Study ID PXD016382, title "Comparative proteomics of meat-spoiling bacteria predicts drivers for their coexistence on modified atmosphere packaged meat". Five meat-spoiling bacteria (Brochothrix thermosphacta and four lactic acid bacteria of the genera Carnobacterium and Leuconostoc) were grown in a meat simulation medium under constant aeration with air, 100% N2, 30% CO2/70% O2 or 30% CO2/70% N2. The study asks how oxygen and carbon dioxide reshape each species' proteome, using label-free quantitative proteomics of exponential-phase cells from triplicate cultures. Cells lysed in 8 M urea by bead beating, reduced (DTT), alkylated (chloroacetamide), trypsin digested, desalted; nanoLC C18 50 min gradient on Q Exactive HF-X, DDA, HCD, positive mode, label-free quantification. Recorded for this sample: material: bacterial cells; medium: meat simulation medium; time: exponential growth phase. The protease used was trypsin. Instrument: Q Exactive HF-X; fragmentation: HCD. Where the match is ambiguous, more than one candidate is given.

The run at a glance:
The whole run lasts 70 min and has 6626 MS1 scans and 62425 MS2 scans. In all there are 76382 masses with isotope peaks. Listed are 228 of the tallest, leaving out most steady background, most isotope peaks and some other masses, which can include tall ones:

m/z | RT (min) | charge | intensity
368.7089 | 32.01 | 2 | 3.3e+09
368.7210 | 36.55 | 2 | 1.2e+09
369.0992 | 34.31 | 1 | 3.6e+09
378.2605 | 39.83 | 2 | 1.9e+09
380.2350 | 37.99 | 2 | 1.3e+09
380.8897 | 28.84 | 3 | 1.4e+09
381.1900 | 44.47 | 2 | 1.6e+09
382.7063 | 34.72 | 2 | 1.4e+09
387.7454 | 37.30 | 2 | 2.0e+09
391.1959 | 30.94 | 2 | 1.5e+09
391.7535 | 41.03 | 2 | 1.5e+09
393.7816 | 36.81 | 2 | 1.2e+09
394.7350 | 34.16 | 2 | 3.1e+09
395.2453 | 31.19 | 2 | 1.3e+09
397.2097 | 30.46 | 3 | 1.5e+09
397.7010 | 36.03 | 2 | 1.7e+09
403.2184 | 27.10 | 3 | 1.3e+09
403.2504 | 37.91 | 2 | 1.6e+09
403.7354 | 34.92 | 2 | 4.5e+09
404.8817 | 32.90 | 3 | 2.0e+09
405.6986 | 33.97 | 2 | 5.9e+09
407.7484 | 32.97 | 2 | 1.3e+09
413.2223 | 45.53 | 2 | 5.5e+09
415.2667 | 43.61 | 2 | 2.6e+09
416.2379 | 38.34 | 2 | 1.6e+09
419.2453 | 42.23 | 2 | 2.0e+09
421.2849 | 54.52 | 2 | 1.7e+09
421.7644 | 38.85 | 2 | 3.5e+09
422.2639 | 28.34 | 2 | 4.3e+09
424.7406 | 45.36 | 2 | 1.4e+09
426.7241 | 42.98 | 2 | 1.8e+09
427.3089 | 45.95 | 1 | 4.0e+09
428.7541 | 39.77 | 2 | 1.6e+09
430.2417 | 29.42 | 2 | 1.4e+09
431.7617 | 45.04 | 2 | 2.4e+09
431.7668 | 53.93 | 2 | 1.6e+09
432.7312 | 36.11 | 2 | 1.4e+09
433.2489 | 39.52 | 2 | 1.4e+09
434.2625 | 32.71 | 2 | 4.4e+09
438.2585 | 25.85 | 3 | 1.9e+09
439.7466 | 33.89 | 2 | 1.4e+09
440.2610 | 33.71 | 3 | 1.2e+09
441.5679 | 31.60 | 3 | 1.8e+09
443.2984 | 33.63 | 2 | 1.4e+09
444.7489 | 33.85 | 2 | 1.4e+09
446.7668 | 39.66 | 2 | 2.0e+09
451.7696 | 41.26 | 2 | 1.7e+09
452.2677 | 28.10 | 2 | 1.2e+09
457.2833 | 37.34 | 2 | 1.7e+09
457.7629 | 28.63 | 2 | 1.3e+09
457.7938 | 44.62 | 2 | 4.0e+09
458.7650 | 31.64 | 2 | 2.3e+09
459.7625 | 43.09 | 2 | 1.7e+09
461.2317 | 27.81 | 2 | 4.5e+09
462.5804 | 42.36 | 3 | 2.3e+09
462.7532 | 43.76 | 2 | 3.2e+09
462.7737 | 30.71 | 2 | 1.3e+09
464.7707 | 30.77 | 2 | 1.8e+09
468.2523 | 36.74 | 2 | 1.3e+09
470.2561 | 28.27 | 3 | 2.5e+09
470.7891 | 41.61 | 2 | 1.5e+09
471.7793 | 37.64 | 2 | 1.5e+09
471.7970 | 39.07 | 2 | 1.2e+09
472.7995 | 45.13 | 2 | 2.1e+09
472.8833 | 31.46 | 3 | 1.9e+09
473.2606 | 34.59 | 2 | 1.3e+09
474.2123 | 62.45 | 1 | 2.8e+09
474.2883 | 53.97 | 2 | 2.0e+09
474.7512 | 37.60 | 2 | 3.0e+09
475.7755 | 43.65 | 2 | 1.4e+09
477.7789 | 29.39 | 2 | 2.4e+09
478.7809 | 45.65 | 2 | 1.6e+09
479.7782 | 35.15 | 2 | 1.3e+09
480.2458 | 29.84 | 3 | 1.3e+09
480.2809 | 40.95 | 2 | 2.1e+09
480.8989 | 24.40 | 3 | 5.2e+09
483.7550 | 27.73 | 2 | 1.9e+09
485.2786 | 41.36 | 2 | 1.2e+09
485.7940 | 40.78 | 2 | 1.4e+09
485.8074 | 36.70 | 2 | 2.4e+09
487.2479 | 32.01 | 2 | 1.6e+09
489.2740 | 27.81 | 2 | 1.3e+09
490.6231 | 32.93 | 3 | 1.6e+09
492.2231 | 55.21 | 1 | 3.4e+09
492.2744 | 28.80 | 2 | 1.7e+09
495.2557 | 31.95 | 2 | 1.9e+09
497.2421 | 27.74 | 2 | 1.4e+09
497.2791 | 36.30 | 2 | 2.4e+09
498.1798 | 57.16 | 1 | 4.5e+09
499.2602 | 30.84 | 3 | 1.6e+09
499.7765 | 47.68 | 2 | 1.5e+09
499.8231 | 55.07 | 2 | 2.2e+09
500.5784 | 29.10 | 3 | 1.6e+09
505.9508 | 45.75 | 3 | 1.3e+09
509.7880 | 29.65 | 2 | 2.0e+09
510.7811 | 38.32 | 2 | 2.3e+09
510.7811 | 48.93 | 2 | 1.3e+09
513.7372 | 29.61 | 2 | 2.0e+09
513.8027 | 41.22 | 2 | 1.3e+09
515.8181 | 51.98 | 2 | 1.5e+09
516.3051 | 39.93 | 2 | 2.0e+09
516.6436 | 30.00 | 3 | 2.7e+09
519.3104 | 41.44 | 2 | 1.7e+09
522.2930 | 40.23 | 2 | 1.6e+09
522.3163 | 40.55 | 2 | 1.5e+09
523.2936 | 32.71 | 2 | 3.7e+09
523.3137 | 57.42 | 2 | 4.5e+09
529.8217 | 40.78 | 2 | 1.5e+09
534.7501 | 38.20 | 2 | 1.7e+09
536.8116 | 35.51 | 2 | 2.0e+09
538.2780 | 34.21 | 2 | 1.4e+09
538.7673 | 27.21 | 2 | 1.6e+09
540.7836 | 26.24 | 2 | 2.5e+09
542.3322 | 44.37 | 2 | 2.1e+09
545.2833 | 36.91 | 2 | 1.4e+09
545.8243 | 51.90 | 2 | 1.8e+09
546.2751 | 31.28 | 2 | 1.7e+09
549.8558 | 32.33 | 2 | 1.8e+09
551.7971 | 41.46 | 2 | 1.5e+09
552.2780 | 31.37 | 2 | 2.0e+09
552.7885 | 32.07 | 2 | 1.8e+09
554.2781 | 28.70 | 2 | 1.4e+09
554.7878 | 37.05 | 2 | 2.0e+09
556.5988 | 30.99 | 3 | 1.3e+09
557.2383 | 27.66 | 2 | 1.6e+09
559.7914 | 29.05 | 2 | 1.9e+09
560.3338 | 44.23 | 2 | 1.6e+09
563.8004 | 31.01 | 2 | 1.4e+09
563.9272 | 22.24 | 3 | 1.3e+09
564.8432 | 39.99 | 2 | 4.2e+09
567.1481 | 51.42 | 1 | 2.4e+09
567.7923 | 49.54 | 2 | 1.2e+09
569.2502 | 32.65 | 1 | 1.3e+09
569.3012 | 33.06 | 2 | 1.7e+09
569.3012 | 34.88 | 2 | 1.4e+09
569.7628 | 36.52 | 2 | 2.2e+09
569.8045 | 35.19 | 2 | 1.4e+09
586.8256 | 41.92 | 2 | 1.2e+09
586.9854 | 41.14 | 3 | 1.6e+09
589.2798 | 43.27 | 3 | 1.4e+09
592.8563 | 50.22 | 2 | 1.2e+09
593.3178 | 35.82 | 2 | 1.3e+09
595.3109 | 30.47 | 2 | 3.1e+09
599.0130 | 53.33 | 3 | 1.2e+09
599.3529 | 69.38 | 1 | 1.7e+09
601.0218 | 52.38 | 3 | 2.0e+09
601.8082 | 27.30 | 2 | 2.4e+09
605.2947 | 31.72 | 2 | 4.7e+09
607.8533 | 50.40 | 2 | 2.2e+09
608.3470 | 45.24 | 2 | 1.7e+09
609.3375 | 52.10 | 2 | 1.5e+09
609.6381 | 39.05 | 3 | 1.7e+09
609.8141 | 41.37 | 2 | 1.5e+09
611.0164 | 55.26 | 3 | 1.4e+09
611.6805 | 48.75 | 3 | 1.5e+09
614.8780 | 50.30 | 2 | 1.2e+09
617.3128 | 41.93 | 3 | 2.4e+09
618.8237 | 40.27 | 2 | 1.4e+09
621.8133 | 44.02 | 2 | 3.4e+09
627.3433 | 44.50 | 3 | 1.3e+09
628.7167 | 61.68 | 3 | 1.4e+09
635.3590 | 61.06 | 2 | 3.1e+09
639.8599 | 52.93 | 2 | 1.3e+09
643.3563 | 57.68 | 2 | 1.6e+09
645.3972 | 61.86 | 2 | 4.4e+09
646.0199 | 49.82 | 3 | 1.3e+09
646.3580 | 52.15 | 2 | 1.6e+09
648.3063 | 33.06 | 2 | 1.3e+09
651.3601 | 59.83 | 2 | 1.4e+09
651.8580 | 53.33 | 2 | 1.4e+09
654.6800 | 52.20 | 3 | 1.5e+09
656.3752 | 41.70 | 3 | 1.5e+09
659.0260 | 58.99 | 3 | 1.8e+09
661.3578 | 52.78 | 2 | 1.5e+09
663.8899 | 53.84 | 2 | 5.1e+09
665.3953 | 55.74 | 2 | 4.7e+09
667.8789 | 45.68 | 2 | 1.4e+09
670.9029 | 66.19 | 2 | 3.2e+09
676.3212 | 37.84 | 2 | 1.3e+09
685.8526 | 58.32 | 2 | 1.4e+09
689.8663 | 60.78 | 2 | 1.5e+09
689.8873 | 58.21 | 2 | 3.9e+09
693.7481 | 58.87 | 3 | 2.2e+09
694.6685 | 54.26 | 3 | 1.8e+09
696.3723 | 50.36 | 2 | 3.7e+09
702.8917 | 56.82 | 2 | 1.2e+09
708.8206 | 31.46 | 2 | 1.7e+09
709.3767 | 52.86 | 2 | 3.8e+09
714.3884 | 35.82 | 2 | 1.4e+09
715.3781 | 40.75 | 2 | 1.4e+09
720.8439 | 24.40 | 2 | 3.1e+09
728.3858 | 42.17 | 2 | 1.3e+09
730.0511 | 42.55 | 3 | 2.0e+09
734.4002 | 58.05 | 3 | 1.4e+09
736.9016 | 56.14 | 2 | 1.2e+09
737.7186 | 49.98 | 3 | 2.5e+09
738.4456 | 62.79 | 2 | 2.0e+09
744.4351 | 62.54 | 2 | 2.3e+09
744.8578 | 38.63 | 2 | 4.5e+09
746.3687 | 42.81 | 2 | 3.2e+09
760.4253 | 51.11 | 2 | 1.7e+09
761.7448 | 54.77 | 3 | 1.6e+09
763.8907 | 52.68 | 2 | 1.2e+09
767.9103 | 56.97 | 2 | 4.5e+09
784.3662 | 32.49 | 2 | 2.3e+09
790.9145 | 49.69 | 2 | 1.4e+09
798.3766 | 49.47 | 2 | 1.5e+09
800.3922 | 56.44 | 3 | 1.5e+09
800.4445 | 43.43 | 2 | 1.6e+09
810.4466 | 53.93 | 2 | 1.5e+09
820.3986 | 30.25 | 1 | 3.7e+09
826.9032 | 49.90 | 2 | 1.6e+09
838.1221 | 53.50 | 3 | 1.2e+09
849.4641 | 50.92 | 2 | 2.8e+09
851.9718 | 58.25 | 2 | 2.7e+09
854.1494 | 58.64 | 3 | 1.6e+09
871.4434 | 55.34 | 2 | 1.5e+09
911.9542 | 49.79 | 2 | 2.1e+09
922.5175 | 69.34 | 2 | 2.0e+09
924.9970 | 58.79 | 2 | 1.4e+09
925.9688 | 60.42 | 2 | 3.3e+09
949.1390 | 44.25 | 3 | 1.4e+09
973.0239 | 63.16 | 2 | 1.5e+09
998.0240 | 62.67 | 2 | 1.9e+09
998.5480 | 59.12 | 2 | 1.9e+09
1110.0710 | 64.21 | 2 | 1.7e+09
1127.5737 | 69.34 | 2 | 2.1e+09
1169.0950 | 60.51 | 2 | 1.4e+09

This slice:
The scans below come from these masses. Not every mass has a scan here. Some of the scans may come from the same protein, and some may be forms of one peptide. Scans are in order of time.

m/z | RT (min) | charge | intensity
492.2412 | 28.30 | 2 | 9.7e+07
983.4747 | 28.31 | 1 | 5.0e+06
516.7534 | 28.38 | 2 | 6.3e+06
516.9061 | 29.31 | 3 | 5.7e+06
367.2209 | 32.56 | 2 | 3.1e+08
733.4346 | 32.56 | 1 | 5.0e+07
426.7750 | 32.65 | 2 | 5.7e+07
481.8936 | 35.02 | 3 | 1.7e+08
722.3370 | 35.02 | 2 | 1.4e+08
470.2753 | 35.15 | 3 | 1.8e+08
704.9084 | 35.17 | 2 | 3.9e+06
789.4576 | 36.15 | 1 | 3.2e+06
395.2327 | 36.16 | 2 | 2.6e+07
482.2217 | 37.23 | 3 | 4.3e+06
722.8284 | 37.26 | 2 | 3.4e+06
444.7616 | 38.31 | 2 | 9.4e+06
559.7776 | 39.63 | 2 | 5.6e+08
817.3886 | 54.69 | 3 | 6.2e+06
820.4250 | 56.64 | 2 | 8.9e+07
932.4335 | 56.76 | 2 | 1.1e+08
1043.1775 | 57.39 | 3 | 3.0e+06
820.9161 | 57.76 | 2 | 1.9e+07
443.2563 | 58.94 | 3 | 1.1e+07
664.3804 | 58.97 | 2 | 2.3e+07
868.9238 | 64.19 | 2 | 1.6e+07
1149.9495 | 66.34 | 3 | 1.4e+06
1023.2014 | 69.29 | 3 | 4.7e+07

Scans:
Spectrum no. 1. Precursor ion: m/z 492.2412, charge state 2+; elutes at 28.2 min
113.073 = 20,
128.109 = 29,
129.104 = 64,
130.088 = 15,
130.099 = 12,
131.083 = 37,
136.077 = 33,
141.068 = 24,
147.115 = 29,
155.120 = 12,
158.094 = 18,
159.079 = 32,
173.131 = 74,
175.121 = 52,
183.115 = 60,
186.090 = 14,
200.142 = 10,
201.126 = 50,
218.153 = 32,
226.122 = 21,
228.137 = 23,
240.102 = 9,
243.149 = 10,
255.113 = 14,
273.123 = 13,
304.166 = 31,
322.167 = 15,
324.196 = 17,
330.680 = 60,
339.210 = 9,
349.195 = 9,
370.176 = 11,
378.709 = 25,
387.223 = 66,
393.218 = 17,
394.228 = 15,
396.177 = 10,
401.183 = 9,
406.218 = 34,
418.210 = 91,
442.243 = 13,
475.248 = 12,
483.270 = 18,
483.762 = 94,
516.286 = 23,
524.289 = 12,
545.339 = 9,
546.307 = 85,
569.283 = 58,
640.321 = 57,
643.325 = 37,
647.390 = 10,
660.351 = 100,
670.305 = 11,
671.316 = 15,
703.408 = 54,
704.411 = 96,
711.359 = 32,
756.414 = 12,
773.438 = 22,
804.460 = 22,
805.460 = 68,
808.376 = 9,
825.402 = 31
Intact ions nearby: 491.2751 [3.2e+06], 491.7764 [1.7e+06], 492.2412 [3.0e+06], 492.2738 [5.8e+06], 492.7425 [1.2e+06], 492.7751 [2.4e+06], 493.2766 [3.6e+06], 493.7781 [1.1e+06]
Fragment annotation: y1-H2O 129.10; y1-NH3 130.09; a2 131.08; immonium Y 136.08; b2-H2O 141.07; y1 147.12; b2 159.08; y2-H2O 200.14; y2-NH3 201.13; y2 218.15; b3-H2O 255.11; b3 273.12; y3 349.20; y4 406.22; y5 569.28; y6 640.32; y7 711.36; y8-NH3 808.38; y8 825.40
Peptide call: GTNAAYGMAK
Reliability: confident, 99%
Source protein: Glycerol dehydrogenase (RAK27_13715, A0AAW9K559)

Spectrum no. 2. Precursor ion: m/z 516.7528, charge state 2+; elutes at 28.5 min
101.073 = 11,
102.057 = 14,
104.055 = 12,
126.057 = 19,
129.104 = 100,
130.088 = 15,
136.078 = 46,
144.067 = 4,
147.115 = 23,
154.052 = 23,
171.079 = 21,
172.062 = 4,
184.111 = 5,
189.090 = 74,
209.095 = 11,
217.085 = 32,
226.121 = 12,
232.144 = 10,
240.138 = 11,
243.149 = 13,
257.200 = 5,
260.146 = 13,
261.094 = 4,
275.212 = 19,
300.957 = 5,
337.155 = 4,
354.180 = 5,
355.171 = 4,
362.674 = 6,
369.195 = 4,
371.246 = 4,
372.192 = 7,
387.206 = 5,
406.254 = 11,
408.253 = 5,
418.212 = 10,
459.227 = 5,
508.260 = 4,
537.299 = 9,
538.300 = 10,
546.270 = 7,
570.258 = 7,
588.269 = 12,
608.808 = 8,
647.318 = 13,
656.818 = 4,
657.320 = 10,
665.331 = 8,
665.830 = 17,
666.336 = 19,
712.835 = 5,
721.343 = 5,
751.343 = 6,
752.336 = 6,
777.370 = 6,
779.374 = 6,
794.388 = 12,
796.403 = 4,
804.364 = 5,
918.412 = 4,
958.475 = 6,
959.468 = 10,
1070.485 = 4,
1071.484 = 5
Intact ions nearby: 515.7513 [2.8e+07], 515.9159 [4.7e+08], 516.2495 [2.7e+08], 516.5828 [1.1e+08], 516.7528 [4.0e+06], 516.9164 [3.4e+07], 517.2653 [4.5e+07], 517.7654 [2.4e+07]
Fragment annotation: no assignments
Peptide call: none found

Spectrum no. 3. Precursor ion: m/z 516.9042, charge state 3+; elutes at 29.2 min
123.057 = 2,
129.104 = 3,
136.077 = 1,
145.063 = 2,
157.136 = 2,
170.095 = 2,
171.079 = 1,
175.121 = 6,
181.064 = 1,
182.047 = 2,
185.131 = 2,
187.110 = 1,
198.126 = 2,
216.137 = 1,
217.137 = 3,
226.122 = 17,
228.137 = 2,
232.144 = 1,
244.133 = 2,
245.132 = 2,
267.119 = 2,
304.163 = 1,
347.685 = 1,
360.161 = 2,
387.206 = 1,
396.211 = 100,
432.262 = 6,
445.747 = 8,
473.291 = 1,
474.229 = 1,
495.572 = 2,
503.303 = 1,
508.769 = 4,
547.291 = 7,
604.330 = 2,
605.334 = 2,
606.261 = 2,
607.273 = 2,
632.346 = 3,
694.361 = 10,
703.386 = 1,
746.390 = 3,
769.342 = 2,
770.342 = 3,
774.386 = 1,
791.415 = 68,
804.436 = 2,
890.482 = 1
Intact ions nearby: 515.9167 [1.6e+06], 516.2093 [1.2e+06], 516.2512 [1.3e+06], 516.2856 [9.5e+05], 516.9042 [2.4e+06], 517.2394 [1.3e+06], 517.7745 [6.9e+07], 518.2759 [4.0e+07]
Fragment annotation: y1 175.12; y4 503.30; y5 632.35; y6 746.39
Peptide call: M[+15.9949]EM[+15.9949]EHINENTIR
Reliability: fairly confident, 90%
Source protein: Adapter protein MecA (mecA, A0AAW9JSL9)

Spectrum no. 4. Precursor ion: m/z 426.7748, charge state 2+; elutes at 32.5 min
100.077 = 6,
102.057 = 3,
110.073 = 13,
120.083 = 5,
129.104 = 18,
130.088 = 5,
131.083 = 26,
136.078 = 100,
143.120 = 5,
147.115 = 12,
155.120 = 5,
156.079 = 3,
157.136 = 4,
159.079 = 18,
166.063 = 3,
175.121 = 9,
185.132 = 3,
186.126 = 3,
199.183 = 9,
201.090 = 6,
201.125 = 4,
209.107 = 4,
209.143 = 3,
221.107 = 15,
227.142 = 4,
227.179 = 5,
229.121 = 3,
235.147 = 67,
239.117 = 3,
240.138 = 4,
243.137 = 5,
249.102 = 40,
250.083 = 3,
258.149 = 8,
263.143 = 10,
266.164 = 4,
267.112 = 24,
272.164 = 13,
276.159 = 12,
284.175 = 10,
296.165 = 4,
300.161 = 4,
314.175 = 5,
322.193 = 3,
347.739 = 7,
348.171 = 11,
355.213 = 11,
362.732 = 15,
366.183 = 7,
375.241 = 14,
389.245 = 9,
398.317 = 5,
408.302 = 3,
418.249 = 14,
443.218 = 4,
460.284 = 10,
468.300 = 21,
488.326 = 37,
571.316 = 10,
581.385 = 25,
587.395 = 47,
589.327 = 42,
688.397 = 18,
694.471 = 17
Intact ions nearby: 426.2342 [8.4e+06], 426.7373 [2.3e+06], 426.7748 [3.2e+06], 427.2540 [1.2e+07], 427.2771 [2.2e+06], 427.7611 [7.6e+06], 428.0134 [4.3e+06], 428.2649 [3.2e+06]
Fragment annotation: immonium H 110.07; y1-H2O 129.10; y1-NH3 130.09; a2 131.08; y1 147.12; b2 159.08; y2-H2O 266.16; b3 272.16; y2 284.18; int(IAH) 322.19; y6(2+) 347.74; y3 355.21; y4 468.30; y5 581.39; y6 694.47
Peptide call: SALLIAHK
Reliability: confident, 99%
Source protein: Glycerol dehydrogenase (RAK27_13715, A0AAW9K559)
Further peaks fit a co-eluting peptide: YVEALEK/2 at m/z 426.23, with b2 263.14; y2 276.16; y3 389.25; y4 460.28; y5 589.33; y6 688.40

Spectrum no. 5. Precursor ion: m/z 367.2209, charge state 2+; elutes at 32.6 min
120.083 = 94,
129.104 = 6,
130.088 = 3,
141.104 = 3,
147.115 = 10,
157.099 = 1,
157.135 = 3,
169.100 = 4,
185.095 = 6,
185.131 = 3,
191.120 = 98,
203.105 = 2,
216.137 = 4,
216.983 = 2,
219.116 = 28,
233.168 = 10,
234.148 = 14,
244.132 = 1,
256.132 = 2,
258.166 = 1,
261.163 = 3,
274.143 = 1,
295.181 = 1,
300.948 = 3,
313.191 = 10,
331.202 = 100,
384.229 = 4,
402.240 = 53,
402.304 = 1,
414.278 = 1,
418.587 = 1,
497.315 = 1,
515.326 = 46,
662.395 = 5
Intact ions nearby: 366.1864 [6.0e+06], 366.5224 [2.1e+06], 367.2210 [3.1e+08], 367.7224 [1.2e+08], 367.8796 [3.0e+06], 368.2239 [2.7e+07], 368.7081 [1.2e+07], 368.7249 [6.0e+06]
Fragment annotation: immonium F 120.08; y1-H2O 129.10; y1-NH3 130.09; int(AP-CO) 141.10; y1 147.12; int(PS-CO) 157.10; int(IA-CO) 157.14; int(AP) 169.10; int(PS) 185.10; int(IA) 185.13; a2 191.12; y2-H2O 216.14; b2 219.12; int(FI-CO) 233.17; y2 234.15; int(APS) 256.13; y5(2+) 258.17; int(FI) 261.16; y3-H2O 313.19; y3 331.20; y4-H2O 384.23; y4 402.24; y5-H2O 497.32; y5 515.33; y6 662.40
Peptide call: AFIAPSK
Reliability: confident, 99%
Source protein: Glycerol dehydrogenase (RAK27_13715, A0AAW9K559)

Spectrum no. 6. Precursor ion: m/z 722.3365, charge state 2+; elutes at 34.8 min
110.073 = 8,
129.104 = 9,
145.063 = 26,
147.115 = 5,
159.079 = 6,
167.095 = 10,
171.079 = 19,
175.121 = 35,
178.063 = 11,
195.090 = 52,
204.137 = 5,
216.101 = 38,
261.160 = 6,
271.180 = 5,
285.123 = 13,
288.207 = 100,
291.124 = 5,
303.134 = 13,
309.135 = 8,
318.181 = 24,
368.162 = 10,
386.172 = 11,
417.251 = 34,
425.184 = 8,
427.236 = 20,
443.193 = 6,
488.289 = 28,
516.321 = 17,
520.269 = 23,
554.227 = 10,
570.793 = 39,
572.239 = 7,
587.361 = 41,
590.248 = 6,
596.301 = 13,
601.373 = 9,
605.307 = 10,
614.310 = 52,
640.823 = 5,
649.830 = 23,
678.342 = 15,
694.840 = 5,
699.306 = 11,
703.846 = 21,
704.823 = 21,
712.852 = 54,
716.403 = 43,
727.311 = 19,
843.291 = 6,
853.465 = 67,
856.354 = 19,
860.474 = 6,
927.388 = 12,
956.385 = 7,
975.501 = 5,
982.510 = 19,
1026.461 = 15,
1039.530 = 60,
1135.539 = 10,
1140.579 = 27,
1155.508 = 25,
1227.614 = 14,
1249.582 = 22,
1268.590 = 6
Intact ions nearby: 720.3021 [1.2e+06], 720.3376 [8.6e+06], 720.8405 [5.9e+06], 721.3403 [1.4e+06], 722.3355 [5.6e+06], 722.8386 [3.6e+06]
Fragment annotation: immonium H 110.07; y1-H2O 129.10; y1 147.12; a2 167.10; b2 195.09; y2 204.14; y3 261.16; b3-H2O 291.12; b3 309.14; y4 318.18; y6 488.29; y7 601.37; b7 843.29; y9 860.47; b8 956.39; y10 975.50; y11 1135.54; y12 1249.58
Peptide call: GHNC[+57.0215]DC[+57.0215]VIGLGGGK
Reliability: confident, 99%
Source protein: Glycerol dehydrogenase (RAK27_13715, A0AAW9K559)

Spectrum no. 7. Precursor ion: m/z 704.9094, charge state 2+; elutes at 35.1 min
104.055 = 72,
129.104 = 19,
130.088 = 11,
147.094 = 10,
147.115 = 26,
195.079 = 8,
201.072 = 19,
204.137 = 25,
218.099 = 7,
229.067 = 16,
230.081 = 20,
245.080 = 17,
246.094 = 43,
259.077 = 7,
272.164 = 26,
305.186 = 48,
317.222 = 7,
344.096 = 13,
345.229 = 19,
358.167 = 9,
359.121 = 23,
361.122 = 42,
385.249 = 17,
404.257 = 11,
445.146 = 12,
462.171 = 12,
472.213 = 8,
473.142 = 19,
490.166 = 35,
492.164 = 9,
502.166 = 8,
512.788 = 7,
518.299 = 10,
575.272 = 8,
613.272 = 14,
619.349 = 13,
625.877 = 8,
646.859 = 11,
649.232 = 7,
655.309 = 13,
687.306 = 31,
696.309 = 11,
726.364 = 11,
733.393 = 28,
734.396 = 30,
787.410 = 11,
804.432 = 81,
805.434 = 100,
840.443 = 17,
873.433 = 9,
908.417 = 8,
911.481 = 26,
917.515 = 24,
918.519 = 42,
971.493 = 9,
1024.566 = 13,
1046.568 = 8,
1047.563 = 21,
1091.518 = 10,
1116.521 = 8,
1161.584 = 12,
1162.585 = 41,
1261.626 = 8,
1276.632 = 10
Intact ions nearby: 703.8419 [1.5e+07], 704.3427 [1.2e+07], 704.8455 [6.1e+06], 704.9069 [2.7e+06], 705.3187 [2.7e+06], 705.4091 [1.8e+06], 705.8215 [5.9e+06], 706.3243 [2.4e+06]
Against scan 4, this peptide measures about 556.27 Da heavier. Recurring here: that scan's b3. Shifted by that mass, divided by the ion's charge: scan 4's y2 to 840.44 (y7 here), y3 to 911.48 (y8 here), y4 to 1024.57 (y9 here), y6(2+) to 625.88 (y11(2+) here).
Fragment annotation: b3 272.16; y3 345.23; b4 385.25; y9(2+) 512.79; y11(2+) 625.88; y7 840.44; y8 911.48; y9 1024.57; b10-H2O 1046.57; b10-NH3 1047.56
Peptide call: SALLIAHKDDIGR
Reliability: fairly confident, 90%
Source protein: Glycerol dehydrogenase (RAK27_13715, A0AAW9K559)
Further peaks fit a co-eluting peptide: MNDEIANTNVTGK/2 at m/z 703.84, with y1 147.12; y2 204.14; b2 246.09; y3 305.19; b3 361.12; y4 404.26; b4 490.17; y5 518.30; y6 619.35; y7 733.39; y8 804.43; y9 917.52; y11 1161.58

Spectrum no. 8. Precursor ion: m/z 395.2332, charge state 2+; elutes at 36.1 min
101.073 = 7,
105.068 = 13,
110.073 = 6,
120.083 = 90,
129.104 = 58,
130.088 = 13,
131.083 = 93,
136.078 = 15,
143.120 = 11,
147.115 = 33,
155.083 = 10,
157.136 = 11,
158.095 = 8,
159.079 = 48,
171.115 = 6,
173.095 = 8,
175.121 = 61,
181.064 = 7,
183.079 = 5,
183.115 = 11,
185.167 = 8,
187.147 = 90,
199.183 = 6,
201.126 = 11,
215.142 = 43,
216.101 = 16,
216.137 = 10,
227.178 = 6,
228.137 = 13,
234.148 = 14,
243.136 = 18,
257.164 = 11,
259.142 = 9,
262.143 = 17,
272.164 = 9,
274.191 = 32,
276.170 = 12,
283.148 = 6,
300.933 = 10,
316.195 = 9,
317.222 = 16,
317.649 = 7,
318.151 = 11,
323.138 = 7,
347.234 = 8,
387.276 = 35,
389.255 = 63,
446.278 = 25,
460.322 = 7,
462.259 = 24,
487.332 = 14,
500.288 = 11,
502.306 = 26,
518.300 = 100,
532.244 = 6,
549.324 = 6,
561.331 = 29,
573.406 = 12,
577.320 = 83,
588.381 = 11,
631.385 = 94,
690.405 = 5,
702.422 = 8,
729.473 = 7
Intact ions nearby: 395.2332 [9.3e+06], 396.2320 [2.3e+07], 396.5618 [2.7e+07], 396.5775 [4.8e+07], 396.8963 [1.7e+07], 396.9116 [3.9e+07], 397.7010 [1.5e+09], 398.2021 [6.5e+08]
Fragment annotation: a2 131.08; y1-NH3 158.10; b2 159.08; y1 175.12; y2-NH3 259.14; b3 272.16; y2 276.17; y5(2+) 316.20; y3 389.26; y4-H2O 500.29; y4 518.30; y5 631.39; y6 702.42
Peptide call: SALELTR
Reliability: confident, 99%
Source protein: Adapter protein MecA (mecA, A0AAW9JSL9)

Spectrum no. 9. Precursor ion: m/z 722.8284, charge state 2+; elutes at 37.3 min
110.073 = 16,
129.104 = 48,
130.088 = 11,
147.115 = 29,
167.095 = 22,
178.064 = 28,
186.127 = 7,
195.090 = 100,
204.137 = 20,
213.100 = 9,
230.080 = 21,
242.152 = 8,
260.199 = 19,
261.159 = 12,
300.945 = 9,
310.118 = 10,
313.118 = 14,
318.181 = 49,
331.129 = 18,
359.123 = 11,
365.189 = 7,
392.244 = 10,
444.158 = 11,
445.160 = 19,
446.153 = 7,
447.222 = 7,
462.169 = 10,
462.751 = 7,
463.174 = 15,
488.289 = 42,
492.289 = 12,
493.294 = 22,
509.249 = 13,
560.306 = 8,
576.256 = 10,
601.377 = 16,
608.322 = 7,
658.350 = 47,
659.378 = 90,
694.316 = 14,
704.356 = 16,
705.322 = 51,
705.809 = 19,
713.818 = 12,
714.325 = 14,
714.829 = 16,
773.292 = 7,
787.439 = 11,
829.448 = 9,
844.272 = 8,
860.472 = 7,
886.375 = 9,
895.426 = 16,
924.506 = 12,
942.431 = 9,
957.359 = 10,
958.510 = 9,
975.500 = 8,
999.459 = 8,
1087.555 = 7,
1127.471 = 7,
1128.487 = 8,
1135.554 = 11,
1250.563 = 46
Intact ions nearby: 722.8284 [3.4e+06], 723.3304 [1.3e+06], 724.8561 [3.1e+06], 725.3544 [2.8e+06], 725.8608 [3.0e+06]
Compared with scan 6, this peptide measures about 0.98 Da heavier. The peaks in common include scan 6's y2, y3, y4, y6, y7, y9, y10 and y11. Moved by the same mass: scan 6's b3 to 310.12, b7 to 844.27, b8 to 957.36, y12 to 1250.56.
Fragment annotation: immonium H 110.07; y1-H2O 129.10; y1-NH3 130.09; y1 147.12; a2 167.10; y2-H2O 186.13; b2 195.09; y2 204.14; y3 261.16; b3 310.12; y4 318.18; y6 488.29; y7 601.38; y13(2+) 694.32; precursor-H2O(2+) 713.82; precursor-NH3(2+) 714.33; precursor-NH3(2+) isotope 714.83; b7 844.27; y9 860.47; b8 957.36; y10 975.50; b10 1127.47; y11 1135.55; y12 1250.56
Peptide call: GHN[+0.9840]C[+57.0215]DC[+57.0215]VIGLGGGK
Reliability: confident, 99%
Source protein: Glycerol dehydrogenase (RAK27_13715, A0AAW9K559)

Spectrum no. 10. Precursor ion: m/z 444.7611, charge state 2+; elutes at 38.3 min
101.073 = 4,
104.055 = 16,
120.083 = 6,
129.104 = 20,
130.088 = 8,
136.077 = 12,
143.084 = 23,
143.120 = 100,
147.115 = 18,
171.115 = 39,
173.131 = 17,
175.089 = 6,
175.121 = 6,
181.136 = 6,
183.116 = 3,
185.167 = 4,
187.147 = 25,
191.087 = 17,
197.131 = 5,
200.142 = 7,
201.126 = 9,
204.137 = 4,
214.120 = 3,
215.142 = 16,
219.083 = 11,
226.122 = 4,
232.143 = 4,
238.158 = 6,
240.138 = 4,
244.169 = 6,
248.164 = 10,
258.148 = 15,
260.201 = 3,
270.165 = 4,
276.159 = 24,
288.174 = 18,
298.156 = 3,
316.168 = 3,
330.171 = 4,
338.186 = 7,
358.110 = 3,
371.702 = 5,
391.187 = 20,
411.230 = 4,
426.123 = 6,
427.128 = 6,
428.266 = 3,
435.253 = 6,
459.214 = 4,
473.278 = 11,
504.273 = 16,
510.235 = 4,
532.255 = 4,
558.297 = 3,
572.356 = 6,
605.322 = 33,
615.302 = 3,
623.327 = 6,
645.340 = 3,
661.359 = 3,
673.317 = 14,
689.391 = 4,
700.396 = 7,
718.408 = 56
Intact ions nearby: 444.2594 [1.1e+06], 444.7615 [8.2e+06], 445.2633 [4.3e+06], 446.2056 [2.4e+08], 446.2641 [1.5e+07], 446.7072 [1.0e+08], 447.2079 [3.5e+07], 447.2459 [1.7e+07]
Fragment annotation: y1-H2O 129.10; y1-NH3 130.09; y1 147.12; a2 185.17; y2-H2O 258.15; y2 276.16; y6-NH3(2+) 330.17; y3 391.19; y4 504.27; y5 605.32
Peptide call: LVATLDEK
Reliability: fairly confident, 90%
Source protein: MucBP domain-containing protein (RAK27_13300, A0AAW9JVL5)

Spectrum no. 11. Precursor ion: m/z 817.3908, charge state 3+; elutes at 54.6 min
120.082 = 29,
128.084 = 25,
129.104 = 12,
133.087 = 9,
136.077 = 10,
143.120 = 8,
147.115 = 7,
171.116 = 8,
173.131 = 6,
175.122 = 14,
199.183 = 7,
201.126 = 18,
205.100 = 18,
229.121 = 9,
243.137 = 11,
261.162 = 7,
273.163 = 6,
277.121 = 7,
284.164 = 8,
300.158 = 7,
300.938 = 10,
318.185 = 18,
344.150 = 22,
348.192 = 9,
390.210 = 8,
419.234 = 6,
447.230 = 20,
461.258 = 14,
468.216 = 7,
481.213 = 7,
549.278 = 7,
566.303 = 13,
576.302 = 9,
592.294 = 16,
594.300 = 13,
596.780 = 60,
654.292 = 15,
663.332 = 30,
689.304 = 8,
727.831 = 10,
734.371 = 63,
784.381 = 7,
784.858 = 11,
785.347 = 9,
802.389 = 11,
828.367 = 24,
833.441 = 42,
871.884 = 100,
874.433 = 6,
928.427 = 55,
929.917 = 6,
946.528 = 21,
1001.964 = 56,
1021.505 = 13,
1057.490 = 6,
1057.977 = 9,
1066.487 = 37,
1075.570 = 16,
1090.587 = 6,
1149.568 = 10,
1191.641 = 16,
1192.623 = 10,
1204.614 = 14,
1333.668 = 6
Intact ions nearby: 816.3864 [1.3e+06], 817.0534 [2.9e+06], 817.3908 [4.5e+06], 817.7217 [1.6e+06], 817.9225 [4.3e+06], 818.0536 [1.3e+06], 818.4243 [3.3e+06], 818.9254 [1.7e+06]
Fragment annotation: immonium F 120.08; int(GI-CO) 143.12; int(GI) 171.12; int(IS-CO) 173.13; y1 175.12; int(IS) 201.13; b2 205.10; int(EV) 229.12; int(IE) 243.14; int(FI) 261.16; int(EF) 277.12; int(GIE) 300.16; b3 318.19; int(IEF) 390.21; a4 419.23; b4 447.23; a5 566.30; b5 594.30; y10(2+) 596.78; y11(2+) 654.29; y12(2+) 727.83; y13(2+) 784.86; y14(2+) 828.37; y15(2+) 871.88; y16(2+) 928.43; y17(2+) 1001.96; y18-NH3(2+) 1057.98; y18(2+) 1066.49
Peptide call: FGIEFISSNFN[+0.9840]GEC[+57.0215]SREEVAR picked at isotope +1
Reliability: fairly confident, 85%
Next best: none of these, doubtful, 15%
Source protein: Glycerol dehydrogenase (RAK27_13715, A0AAW9K559)

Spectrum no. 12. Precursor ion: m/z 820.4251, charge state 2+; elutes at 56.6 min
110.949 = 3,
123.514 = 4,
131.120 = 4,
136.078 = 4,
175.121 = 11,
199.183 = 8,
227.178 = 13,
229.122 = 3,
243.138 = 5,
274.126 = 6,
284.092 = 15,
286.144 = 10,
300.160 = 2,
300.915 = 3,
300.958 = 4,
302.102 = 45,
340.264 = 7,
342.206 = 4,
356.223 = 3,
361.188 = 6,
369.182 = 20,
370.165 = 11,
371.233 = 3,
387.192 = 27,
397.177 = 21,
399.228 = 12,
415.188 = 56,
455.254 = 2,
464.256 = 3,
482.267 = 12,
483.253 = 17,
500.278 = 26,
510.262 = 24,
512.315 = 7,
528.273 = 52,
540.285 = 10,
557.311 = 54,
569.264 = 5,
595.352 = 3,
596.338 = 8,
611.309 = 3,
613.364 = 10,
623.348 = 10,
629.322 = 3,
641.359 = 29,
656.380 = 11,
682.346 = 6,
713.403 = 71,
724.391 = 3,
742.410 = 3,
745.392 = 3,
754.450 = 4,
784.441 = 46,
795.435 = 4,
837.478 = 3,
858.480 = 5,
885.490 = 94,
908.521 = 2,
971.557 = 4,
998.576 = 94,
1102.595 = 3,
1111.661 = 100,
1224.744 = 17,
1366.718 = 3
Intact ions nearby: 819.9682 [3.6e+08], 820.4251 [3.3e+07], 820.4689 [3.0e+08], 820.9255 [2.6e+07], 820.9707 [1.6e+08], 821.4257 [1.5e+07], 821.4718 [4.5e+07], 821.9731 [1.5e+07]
Fragment annotation: immonium Y 136.08; b2 274.13; y7 745.39; y8 858.48; y9 971.56; y10 1102.60; y12 1366.72
Peptide call: LC[+57.0215]YTMLLENGLNAK
Reliability: fairly confident, 90%
Source protein: Glycerol dehydrogenase (RAK27_13715, A0AAW9K559)

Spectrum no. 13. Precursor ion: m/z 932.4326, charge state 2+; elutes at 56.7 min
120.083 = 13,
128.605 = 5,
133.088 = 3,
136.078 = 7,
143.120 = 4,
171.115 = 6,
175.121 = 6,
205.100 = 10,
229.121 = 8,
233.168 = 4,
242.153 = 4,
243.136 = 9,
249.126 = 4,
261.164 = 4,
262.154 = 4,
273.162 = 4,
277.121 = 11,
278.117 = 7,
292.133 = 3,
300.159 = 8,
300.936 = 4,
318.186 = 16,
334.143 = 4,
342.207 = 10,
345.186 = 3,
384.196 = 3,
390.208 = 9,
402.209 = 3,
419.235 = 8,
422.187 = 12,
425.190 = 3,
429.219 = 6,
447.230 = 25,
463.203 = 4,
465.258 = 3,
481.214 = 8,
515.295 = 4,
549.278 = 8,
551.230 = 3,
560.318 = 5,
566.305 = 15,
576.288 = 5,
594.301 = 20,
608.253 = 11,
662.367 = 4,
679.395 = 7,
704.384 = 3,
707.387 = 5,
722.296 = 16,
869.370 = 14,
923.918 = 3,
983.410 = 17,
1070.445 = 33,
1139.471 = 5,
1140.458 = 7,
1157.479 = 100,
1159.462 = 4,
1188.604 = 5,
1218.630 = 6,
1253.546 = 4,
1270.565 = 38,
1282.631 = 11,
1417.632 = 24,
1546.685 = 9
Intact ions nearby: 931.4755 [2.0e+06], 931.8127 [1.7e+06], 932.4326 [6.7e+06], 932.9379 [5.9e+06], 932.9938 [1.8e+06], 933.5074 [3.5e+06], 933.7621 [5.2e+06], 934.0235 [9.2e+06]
Fragment annotation: immonium F 120.08; int(GI-CO) 143.12; int(GI) 171.12; y1 175.12; b2 205.10; int(FI-CO) 233.17; int(IE) 243.14; int(EF-CO) 249.13; int(FI) 261.16; y2 262.15; int(EF) 277.12; int(GIE) 300.16; b3 318.19; int(IEF) 390.21; a4 419.24; y3 422.19; b4-H2O 429.22; b4 447.23; int(SNFN) 463.20; y4 551.23; a5 566.31; b5-H2O 576.29; b5 594.30; y5 608.25; a6 679.40; b6 707.39; y6 722.30; y7 869.37; precursor-NH3(2+) 923.92; y8 983.41; y9 1070.45; y10-H2O 1139.47; y10-NH3 1140.46; y10 1157.48; y11-NH3 1253.55; y11 1270.57; y12 1417.63; y13 1546.69
Peptide call: FGIEFISSNFNGEC[+57.0215]SR
Reliability: confident, 99%
Source protein: Glycerol dehydrogenase (RAK27_13715, A0AAW9K559)

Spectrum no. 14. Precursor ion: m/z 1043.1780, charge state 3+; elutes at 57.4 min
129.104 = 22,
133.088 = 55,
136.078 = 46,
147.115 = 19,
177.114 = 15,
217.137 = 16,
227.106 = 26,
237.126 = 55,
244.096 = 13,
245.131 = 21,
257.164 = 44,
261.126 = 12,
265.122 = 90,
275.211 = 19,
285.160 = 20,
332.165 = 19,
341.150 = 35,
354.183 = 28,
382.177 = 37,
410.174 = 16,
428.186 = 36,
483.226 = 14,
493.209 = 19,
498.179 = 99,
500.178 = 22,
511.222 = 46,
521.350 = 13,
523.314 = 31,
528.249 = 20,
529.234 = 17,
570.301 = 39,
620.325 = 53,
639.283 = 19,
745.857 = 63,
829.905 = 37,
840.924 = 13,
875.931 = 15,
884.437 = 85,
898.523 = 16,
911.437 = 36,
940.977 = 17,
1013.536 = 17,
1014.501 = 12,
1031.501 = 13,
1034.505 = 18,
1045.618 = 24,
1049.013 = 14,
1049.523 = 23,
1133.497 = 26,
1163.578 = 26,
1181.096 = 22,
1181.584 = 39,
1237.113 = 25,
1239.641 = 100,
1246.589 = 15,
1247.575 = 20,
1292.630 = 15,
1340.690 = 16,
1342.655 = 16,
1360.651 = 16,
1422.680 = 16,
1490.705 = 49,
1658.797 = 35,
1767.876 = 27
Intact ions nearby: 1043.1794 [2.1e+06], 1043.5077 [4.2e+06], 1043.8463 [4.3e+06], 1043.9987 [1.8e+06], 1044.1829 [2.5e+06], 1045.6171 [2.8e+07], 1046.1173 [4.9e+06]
Fragment annotation: y1-H2O 129.10; y1 147.12; a4 257.16; y2 275.21; b4 285.16; int(PEN) 341.15; b5-NH3 382.18; b6-NH3 511.22; y4 521.35; b6 528.25; int(PENST) 529.23; y10(2+) 620.33; b7-NH3 639.28; y15-NH3(2+) 875.93; y15(2+) 884.44; y7 898.52; y16(2+) 940.98; y8 1013.54; b10 1031.50; y18(2+) 1049.01; y18(2+) isotope 1049.52; y10 1239.64; b12 1247.58; y11 1340.69; b13-H2O 1342.66; b13 1360.65; y15 1767.88
Peptide call: GGGLNEQFDLSELPENSTPEDFTEFVKK
Reliability: fairly confident, 90%
Source protein: Adapter protein MecA (mecA, A0AAW9JSL9)
Further peaks fit a co-eluting peptide: TYYPAPFLSDETMPYYK/2 at m/z 1043.49, with b2 265.12; b3 428.19; y4 570.30; y9 1133.50; y10 1246.59; y12 1490.71; y14 1658.80

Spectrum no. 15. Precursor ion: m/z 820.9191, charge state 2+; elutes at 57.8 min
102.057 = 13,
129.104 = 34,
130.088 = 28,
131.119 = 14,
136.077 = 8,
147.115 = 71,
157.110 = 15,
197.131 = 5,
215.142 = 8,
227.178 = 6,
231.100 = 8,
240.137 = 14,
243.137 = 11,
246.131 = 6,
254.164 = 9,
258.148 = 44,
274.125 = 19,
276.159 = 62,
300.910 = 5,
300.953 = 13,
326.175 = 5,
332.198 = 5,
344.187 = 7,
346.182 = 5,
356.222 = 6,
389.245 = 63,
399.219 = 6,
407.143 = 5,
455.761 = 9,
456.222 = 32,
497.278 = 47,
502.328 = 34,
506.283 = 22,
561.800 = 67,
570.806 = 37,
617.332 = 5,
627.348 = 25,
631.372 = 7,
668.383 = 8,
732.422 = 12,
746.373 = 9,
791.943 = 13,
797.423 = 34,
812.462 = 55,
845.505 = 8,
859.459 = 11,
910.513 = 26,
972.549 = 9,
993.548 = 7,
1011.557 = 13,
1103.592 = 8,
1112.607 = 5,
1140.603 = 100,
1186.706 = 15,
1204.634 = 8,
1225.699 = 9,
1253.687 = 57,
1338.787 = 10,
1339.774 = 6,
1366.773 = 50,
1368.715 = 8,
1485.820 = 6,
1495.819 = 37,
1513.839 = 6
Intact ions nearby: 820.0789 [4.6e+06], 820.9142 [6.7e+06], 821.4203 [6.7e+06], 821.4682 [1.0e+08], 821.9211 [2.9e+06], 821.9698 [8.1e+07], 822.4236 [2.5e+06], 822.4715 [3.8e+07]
Against scan 12, this peptide measures about 0.99 Da heavier. Shared peaks include that scan's b2. Moved by the same mass: scan 12's y7 to 746.37, y8 to 859.46, y9 to 972.55, y10 to 1103.59.
Fragment annotation: immonium E 102.06; y1-H2O 129.10; y1-NH3 130.09; immonium Y 136.08; y1 147.12; a2 246.13; b2 274.13; y3 332.20; y6 617.33; y7 746.37; y8 859.46; y9 972.55; y10 1103.59; y11 1204.63
Peptide call: LC[+57.0215]YTMLLEN[+0.9840]GLNAK
Reliability: fairly confident, 85%
Next best: none of these, doubtful, 15%
Source protein: Glycerol dehydrogenase (RAK27_13715, A0AAW9K559)

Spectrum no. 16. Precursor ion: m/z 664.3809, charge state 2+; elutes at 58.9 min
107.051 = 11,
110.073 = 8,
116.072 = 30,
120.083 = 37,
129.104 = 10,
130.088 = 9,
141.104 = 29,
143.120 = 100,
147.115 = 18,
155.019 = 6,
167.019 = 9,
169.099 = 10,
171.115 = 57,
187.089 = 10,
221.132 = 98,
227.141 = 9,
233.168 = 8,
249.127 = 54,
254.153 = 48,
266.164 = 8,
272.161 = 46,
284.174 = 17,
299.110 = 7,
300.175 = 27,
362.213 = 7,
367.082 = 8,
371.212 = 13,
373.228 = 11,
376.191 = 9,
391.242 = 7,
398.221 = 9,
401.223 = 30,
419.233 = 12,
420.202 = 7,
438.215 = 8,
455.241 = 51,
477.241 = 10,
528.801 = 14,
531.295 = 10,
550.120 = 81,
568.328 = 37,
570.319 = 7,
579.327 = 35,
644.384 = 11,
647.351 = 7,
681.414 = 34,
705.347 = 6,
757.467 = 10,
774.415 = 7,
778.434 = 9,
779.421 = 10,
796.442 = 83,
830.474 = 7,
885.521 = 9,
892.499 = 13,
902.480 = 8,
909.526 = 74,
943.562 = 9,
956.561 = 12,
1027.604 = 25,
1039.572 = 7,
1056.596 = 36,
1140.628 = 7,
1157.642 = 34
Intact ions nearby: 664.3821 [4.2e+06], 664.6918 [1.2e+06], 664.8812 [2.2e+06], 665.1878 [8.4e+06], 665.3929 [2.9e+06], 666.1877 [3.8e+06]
Fragment annotation: immonium H 110.07; immonium F 120.08; y1-H2O 129.10; y1-NH3 130.09; a2 143.12; y1 147.12; b2 171.12; int(TF-CO) 221.13; int(TF) 249.13; b3-H2O 254.15; y2-H2O 266.16; b3 272.16; y2 284.17; int(ITF) 362.21; int(FLD) 376.19; a4 391.24; y3 398.22; b4-H2O 401.22; b4 419.23; y4-NH3 438.22; y4 455.24; int(TFLD) 477.24; y9(2+) 528.80; y5 568.33; y10-H2O(2+) 570.32; y10(2+) 579.33; b6 647.35; y6 681.41; y7-H2O 778.43; y7-NH3 779.42; y7 796.44; y8-NH3 892.50; y8 909.53; y9-NH3 1039.57; y9 1056.60; y10-NH3 1140.63; y10 1157.64
Peptide call: GITFLDLLGNHK
Reliability: confident, 99%
Source protein: Adapter protein MecA (mecA, A0AAW9JSL9)
Further peaks fit a co-eluting peptide: LWAAQLINAAQK/2 at m/z 663.89, with b2 300.18; b3 371.21; y5 531.30; y6 644.38; y7 757.47; y8 885.52; y9 956.56; y10 1027.60

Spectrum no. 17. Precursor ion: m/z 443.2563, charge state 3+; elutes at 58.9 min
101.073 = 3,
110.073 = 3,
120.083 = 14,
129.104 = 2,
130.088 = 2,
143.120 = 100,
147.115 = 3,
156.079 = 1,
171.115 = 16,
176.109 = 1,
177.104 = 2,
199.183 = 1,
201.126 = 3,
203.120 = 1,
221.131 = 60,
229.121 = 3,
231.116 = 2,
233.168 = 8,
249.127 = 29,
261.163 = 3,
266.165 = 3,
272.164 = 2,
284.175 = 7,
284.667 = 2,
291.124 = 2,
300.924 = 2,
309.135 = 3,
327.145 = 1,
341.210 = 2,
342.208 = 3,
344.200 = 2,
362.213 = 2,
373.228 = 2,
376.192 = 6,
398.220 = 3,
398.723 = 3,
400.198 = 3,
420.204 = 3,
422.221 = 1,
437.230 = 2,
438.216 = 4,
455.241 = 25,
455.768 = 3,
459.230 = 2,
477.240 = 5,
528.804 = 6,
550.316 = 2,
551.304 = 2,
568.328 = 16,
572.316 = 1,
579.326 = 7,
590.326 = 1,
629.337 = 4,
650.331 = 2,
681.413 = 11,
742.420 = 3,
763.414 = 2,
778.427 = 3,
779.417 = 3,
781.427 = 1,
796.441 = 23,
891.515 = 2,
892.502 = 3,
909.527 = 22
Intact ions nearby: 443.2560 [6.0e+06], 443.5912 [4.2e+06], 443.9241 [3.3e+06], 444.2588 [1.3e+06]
The same neutral mass as scan 16, at another charge and at about the same time. The peaks in common include scan 16's y3, y4, y5, y6, y7, y8, y9(2+) and y10(2+).
Fragment annotation: immonium H 110.07; immonium F 120.08; y1-H2O 129.10; y1-NH3 130.09; a2 143.12; y1 147.12; b2 171.12; int(LD-CO) 201.13; int(TF-CO) 221.13; int(LD) 229.12; int(TF-H2O) 231.12; int(FL-CO) 233.17; int(TF) 249.13; int(FL) 261.16; y2-H2O 266.17; b3 272.16; y2 284.18; y5(2+) 284.67; int(GNH) 309.14; y6(2+) 341.21; int(LDL) 342.21; int(ITF-H2O) 344.20; int(ITF) 362.21; int(FLD) 376.19; y3 398.22; y7(2+) 398.72; int(LGNH) 422.22; y4-H2O 437.23; y4-NH3 438.22; y4 455.24; int(TFLD) 477.24; y9(2+) 528.80; y5-NH3 551.30; y5 568.33; y10(2+) 579.33; b6-H2O 629.34; y6 681.41; b7-H2O 742.42; y7-H2O 778.43; y7-NH3 779.42; y7 796.44; y8-H2O 891.52; y8-NH3 892.50; y8 909.53
Peptide call: GITFLDLLGNHK
Reliability: confident, 99%
Source protein: Adapter protein MecA (mecA, A0AAW9JSL9)

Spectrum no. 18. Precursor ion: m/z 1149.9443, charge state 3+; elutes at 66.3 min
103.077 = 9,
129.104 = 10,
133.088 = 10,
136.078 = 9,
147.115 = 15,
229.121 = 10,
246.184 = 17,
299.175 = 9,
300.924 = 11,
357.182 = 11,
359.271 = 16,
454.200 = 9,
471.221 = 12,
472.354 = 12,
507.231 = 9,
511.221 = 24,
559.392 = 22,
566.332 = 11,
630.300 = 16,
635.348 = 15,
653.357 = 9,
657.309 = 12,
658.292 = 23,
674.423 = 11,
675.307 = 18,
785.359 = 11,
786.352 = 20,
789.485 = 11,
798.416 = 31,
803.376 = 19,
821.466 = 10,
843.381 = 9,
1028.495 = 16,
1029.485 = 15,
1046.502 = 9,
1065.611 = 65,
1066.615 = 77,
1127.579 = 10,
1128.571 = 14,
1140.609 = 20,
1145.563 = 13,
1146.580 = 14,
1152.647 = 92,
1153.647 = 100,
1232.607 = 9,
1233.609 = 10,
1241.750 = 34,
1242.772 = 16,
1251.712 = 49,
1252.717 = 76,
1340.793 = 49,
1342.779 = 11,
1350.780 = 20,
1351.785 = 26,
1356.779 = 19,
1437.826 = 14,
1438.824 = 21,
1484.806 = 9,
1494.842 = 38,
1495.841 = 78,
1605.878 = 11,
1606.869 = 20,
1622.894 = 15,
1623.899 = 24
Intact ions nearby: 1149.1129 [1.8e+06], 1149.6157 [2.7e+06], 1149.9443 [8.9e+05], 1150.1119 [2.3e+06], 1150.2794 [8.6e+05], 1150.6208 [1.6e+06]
Fragment annotation: y1-H2O 129.10; immonium Y 136.08; y1 147.12; y4 472.35; y7 789.49; b18(2+) 1046.50; b10 1128.57; y11 1241.75; y12 1356.78; y13 1484.81
Peptide call: KQILNSSN[+0.9840]ELDEIDSYLQDPELLTSEVILK
Reliability: doubtful, 20%
Next best: KQILN[+0.9840]SSNELDEIDSYLQDPELLTSEVILK, doubtful, 20%; KQILNSSNELDEIDSYLQDPELLTSEVILK picked at isotope +1, doubtful, 10%; none of these, tentative, 50%
Source protein: Adapter protein MecA (mecA, A0AAW9JSL9), if the peptide is right

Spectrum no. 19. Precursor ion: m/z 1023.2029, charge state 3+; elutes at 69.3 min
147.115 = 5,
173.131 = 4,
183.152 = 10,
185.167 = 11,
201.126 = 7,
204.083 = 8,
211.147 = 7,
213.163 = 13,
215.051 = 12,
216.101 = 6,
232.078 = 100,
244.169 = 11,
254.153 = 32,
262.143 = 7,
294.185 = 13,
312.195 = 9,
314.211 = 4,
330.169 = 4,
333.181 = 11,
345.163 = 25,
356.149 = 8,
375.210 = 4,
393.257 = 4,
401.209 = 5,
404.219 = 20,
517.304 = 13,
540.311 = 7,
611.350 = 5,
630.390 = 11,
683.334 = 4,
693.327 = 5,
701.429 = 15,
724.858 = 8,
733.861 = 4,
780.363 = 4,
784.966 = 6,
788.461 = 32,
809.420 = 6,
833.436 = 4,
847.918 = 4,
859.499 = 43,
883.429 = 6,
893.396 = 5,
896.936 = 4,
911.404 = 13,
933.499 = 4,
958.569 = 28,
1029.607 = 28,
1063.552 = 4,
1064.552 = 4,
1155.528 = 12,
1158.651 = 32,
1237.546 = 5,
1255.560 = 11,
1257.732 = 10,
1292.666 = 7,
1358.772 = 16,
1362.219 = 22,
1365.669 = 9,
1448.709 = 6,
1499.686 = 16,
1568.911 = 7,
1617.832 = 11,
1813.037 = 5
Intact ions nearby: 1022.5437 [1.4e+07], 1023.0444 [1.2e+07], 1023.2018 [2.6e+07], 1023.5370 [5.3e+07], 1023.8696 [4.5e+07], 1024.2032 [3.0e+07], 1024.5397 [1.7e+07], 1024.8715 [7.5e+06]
Fragment annotation: y1 147.12; int(SI-CO) 173.13; int(IP-CO) 183.15; int(SI) 201.13; a2 204.08; int(IP) 211.15; b2 232.08; y2 262.14; int(PIT-H2O) 294.19; int(PIT) 312.20; int(ITV) 314.21; int(ESI) 330.17; y3 333.18; b3 345.16; int(PEE) 356.15; int(TVEA) 401.21; y4 404.22; y5 517.30; int(PITVE) 540.31; int(PITVEA) 611.35; y6 630.39; int(PEESIH) 693.33; y7 701.43; y16(2+) 784.97; y8 788.46; y9 859.50; b16-H2O(2+) 896.94; y10 958.57; y11 1029.61; y12 1158.65; b11-H2O 1237.55; b11 1255.56; y14 1358.77; y26(2+) 1362.22; b13 1499.69; y16 1568.91; y18 1813.04
Peptide call: AC[+57.0215]IPEESIHSMPFPITVEAVASALLAADK
Reliability: confident, 99%
Source protein: Glycerol dehydrogenase (RAK27_13715, A0AAW9K559)

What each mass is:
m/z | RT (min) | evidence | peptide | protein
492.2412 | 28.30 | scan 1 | GTNAAYGMAK | Glycerol dehydrogenase (A0AAW9K559)
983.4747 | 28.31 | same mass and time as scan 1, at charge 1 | GTNAAYGMAK | Glycerol dehydrogenase (A0AAW9K559)
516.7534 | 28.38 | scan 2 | unlabelled | -
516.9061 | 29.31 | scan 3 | M[+15.9949]EM[+15.9949]EHINENTIR | mecA
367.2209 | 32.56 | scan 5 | AFIAPSK | Glycerol dehydrogenase (A0AAW9K559)
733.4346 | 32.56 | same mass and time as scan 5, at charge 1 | AFIAPSK | Glycerol dehydrogenase (A0AAW9K559)
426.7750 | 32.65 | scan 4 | SALLIAHK | Glycerol dehydrogenase (A0AAW9K559)
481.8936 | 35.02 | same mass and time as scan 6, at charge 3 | GHNC[+57.0215]DC[+57.0215]VIGLGGGK | Glycerol dehydrogenase (A0AAW9K559)
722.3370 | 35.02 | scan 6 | GHNC[+57.0215]DC[+57.0215]VIGLGGGK | Glycerol dehydrogenase (A0AAW9K559)
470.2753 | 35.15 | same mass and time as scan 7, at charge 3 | SALLIAHKDDIGR | Glycerol dehydrogenase (A0AAW9K559)
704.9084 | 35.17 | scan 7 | SALLIAHKDDIGR | Glycerol dehydrogenase (A0AAW9K559)
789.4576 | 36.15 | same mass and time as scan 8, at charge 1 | SALELTR | mecA
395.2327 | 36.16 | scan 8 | SALELTR | mecA
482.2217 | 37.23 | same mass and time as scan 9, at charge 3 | GHN[+0.9840]C[+57.0215]DC[+57.0215]VIGLGGGK | Glycerol dehydrogenase (A0AAW9K559)
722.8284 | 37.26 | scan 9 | GHN[+0.9840]C[+57.0215]DC[+57.0215]VIGLGGGK | Glycerol dehydrogenase (A0AAW9K559)
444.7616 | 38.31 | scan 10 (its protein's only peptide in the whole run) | LVATLDEK | MucBP domain-containing protein (A0AAW9JVL5) (rests on one peptide)
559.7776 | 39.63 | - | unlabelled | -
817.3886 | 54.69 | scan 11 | FGIEFISSNFN[+0.9840]GEC[+57.0215]SREEVAR picked at isotope +1 | Glycerol dehydrogenase (A0AAW9K559)
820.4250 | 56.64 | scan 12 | LC[+57.0215]YTMLLENGLNAK | Glycerol dehydrogenase (A0AAW9K559)
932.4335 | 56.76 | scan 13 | FGIEFISSNFNGEC[+57.0215]SR | Glycerol dehydrogenase (A0AAW9K559)
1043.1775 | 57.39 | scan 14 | GGGLNEQFDLSELPENSTPEDFTEFVKK | mecA
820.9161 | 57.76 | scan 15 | LC[+57.0215]YTMLLEN[+0.9840]GLNAK | Glycerol dehydrogenase (A0AAW9K559)
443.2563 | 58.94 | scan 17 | GITFLDLLGNHK | mecA
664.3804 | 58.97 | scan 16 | GITFLDLLGNHK | mecA
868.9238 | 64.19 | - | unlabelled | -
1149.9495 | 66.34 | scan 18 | KQILNSSN[+0.9840]ELDEIDSYLQDPELLTSEVILK (only a guess) | mecA, if the peptide is right
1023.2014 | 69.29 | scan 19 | AC[+57.0215]IPEESIHSMPFPITVEAVASALLAADK | Glycerol dehydrogenase (A0AAW9K559)

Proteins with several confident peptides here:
- Scans 1, 4, 5, 6, 7, 9, 11, 12, 13, 15 and 19: 9 peptides of Glycerol dehydrogenase (RAK27_13715, A0AAW9K559). These scans cover residues 4-10, 31-43, 55-75, 82-95, 205-228 and 339-367 of its 377 residues.
- Scans 3, 8, 14, 16 and 17: 4 peptides of Adapter protein MecA (mecA, A0AAW9JSL9). These scans cover residues 1-12, 24-35, 78-105 and 212-218 of its 222 residues. Scan 18 may belong here too.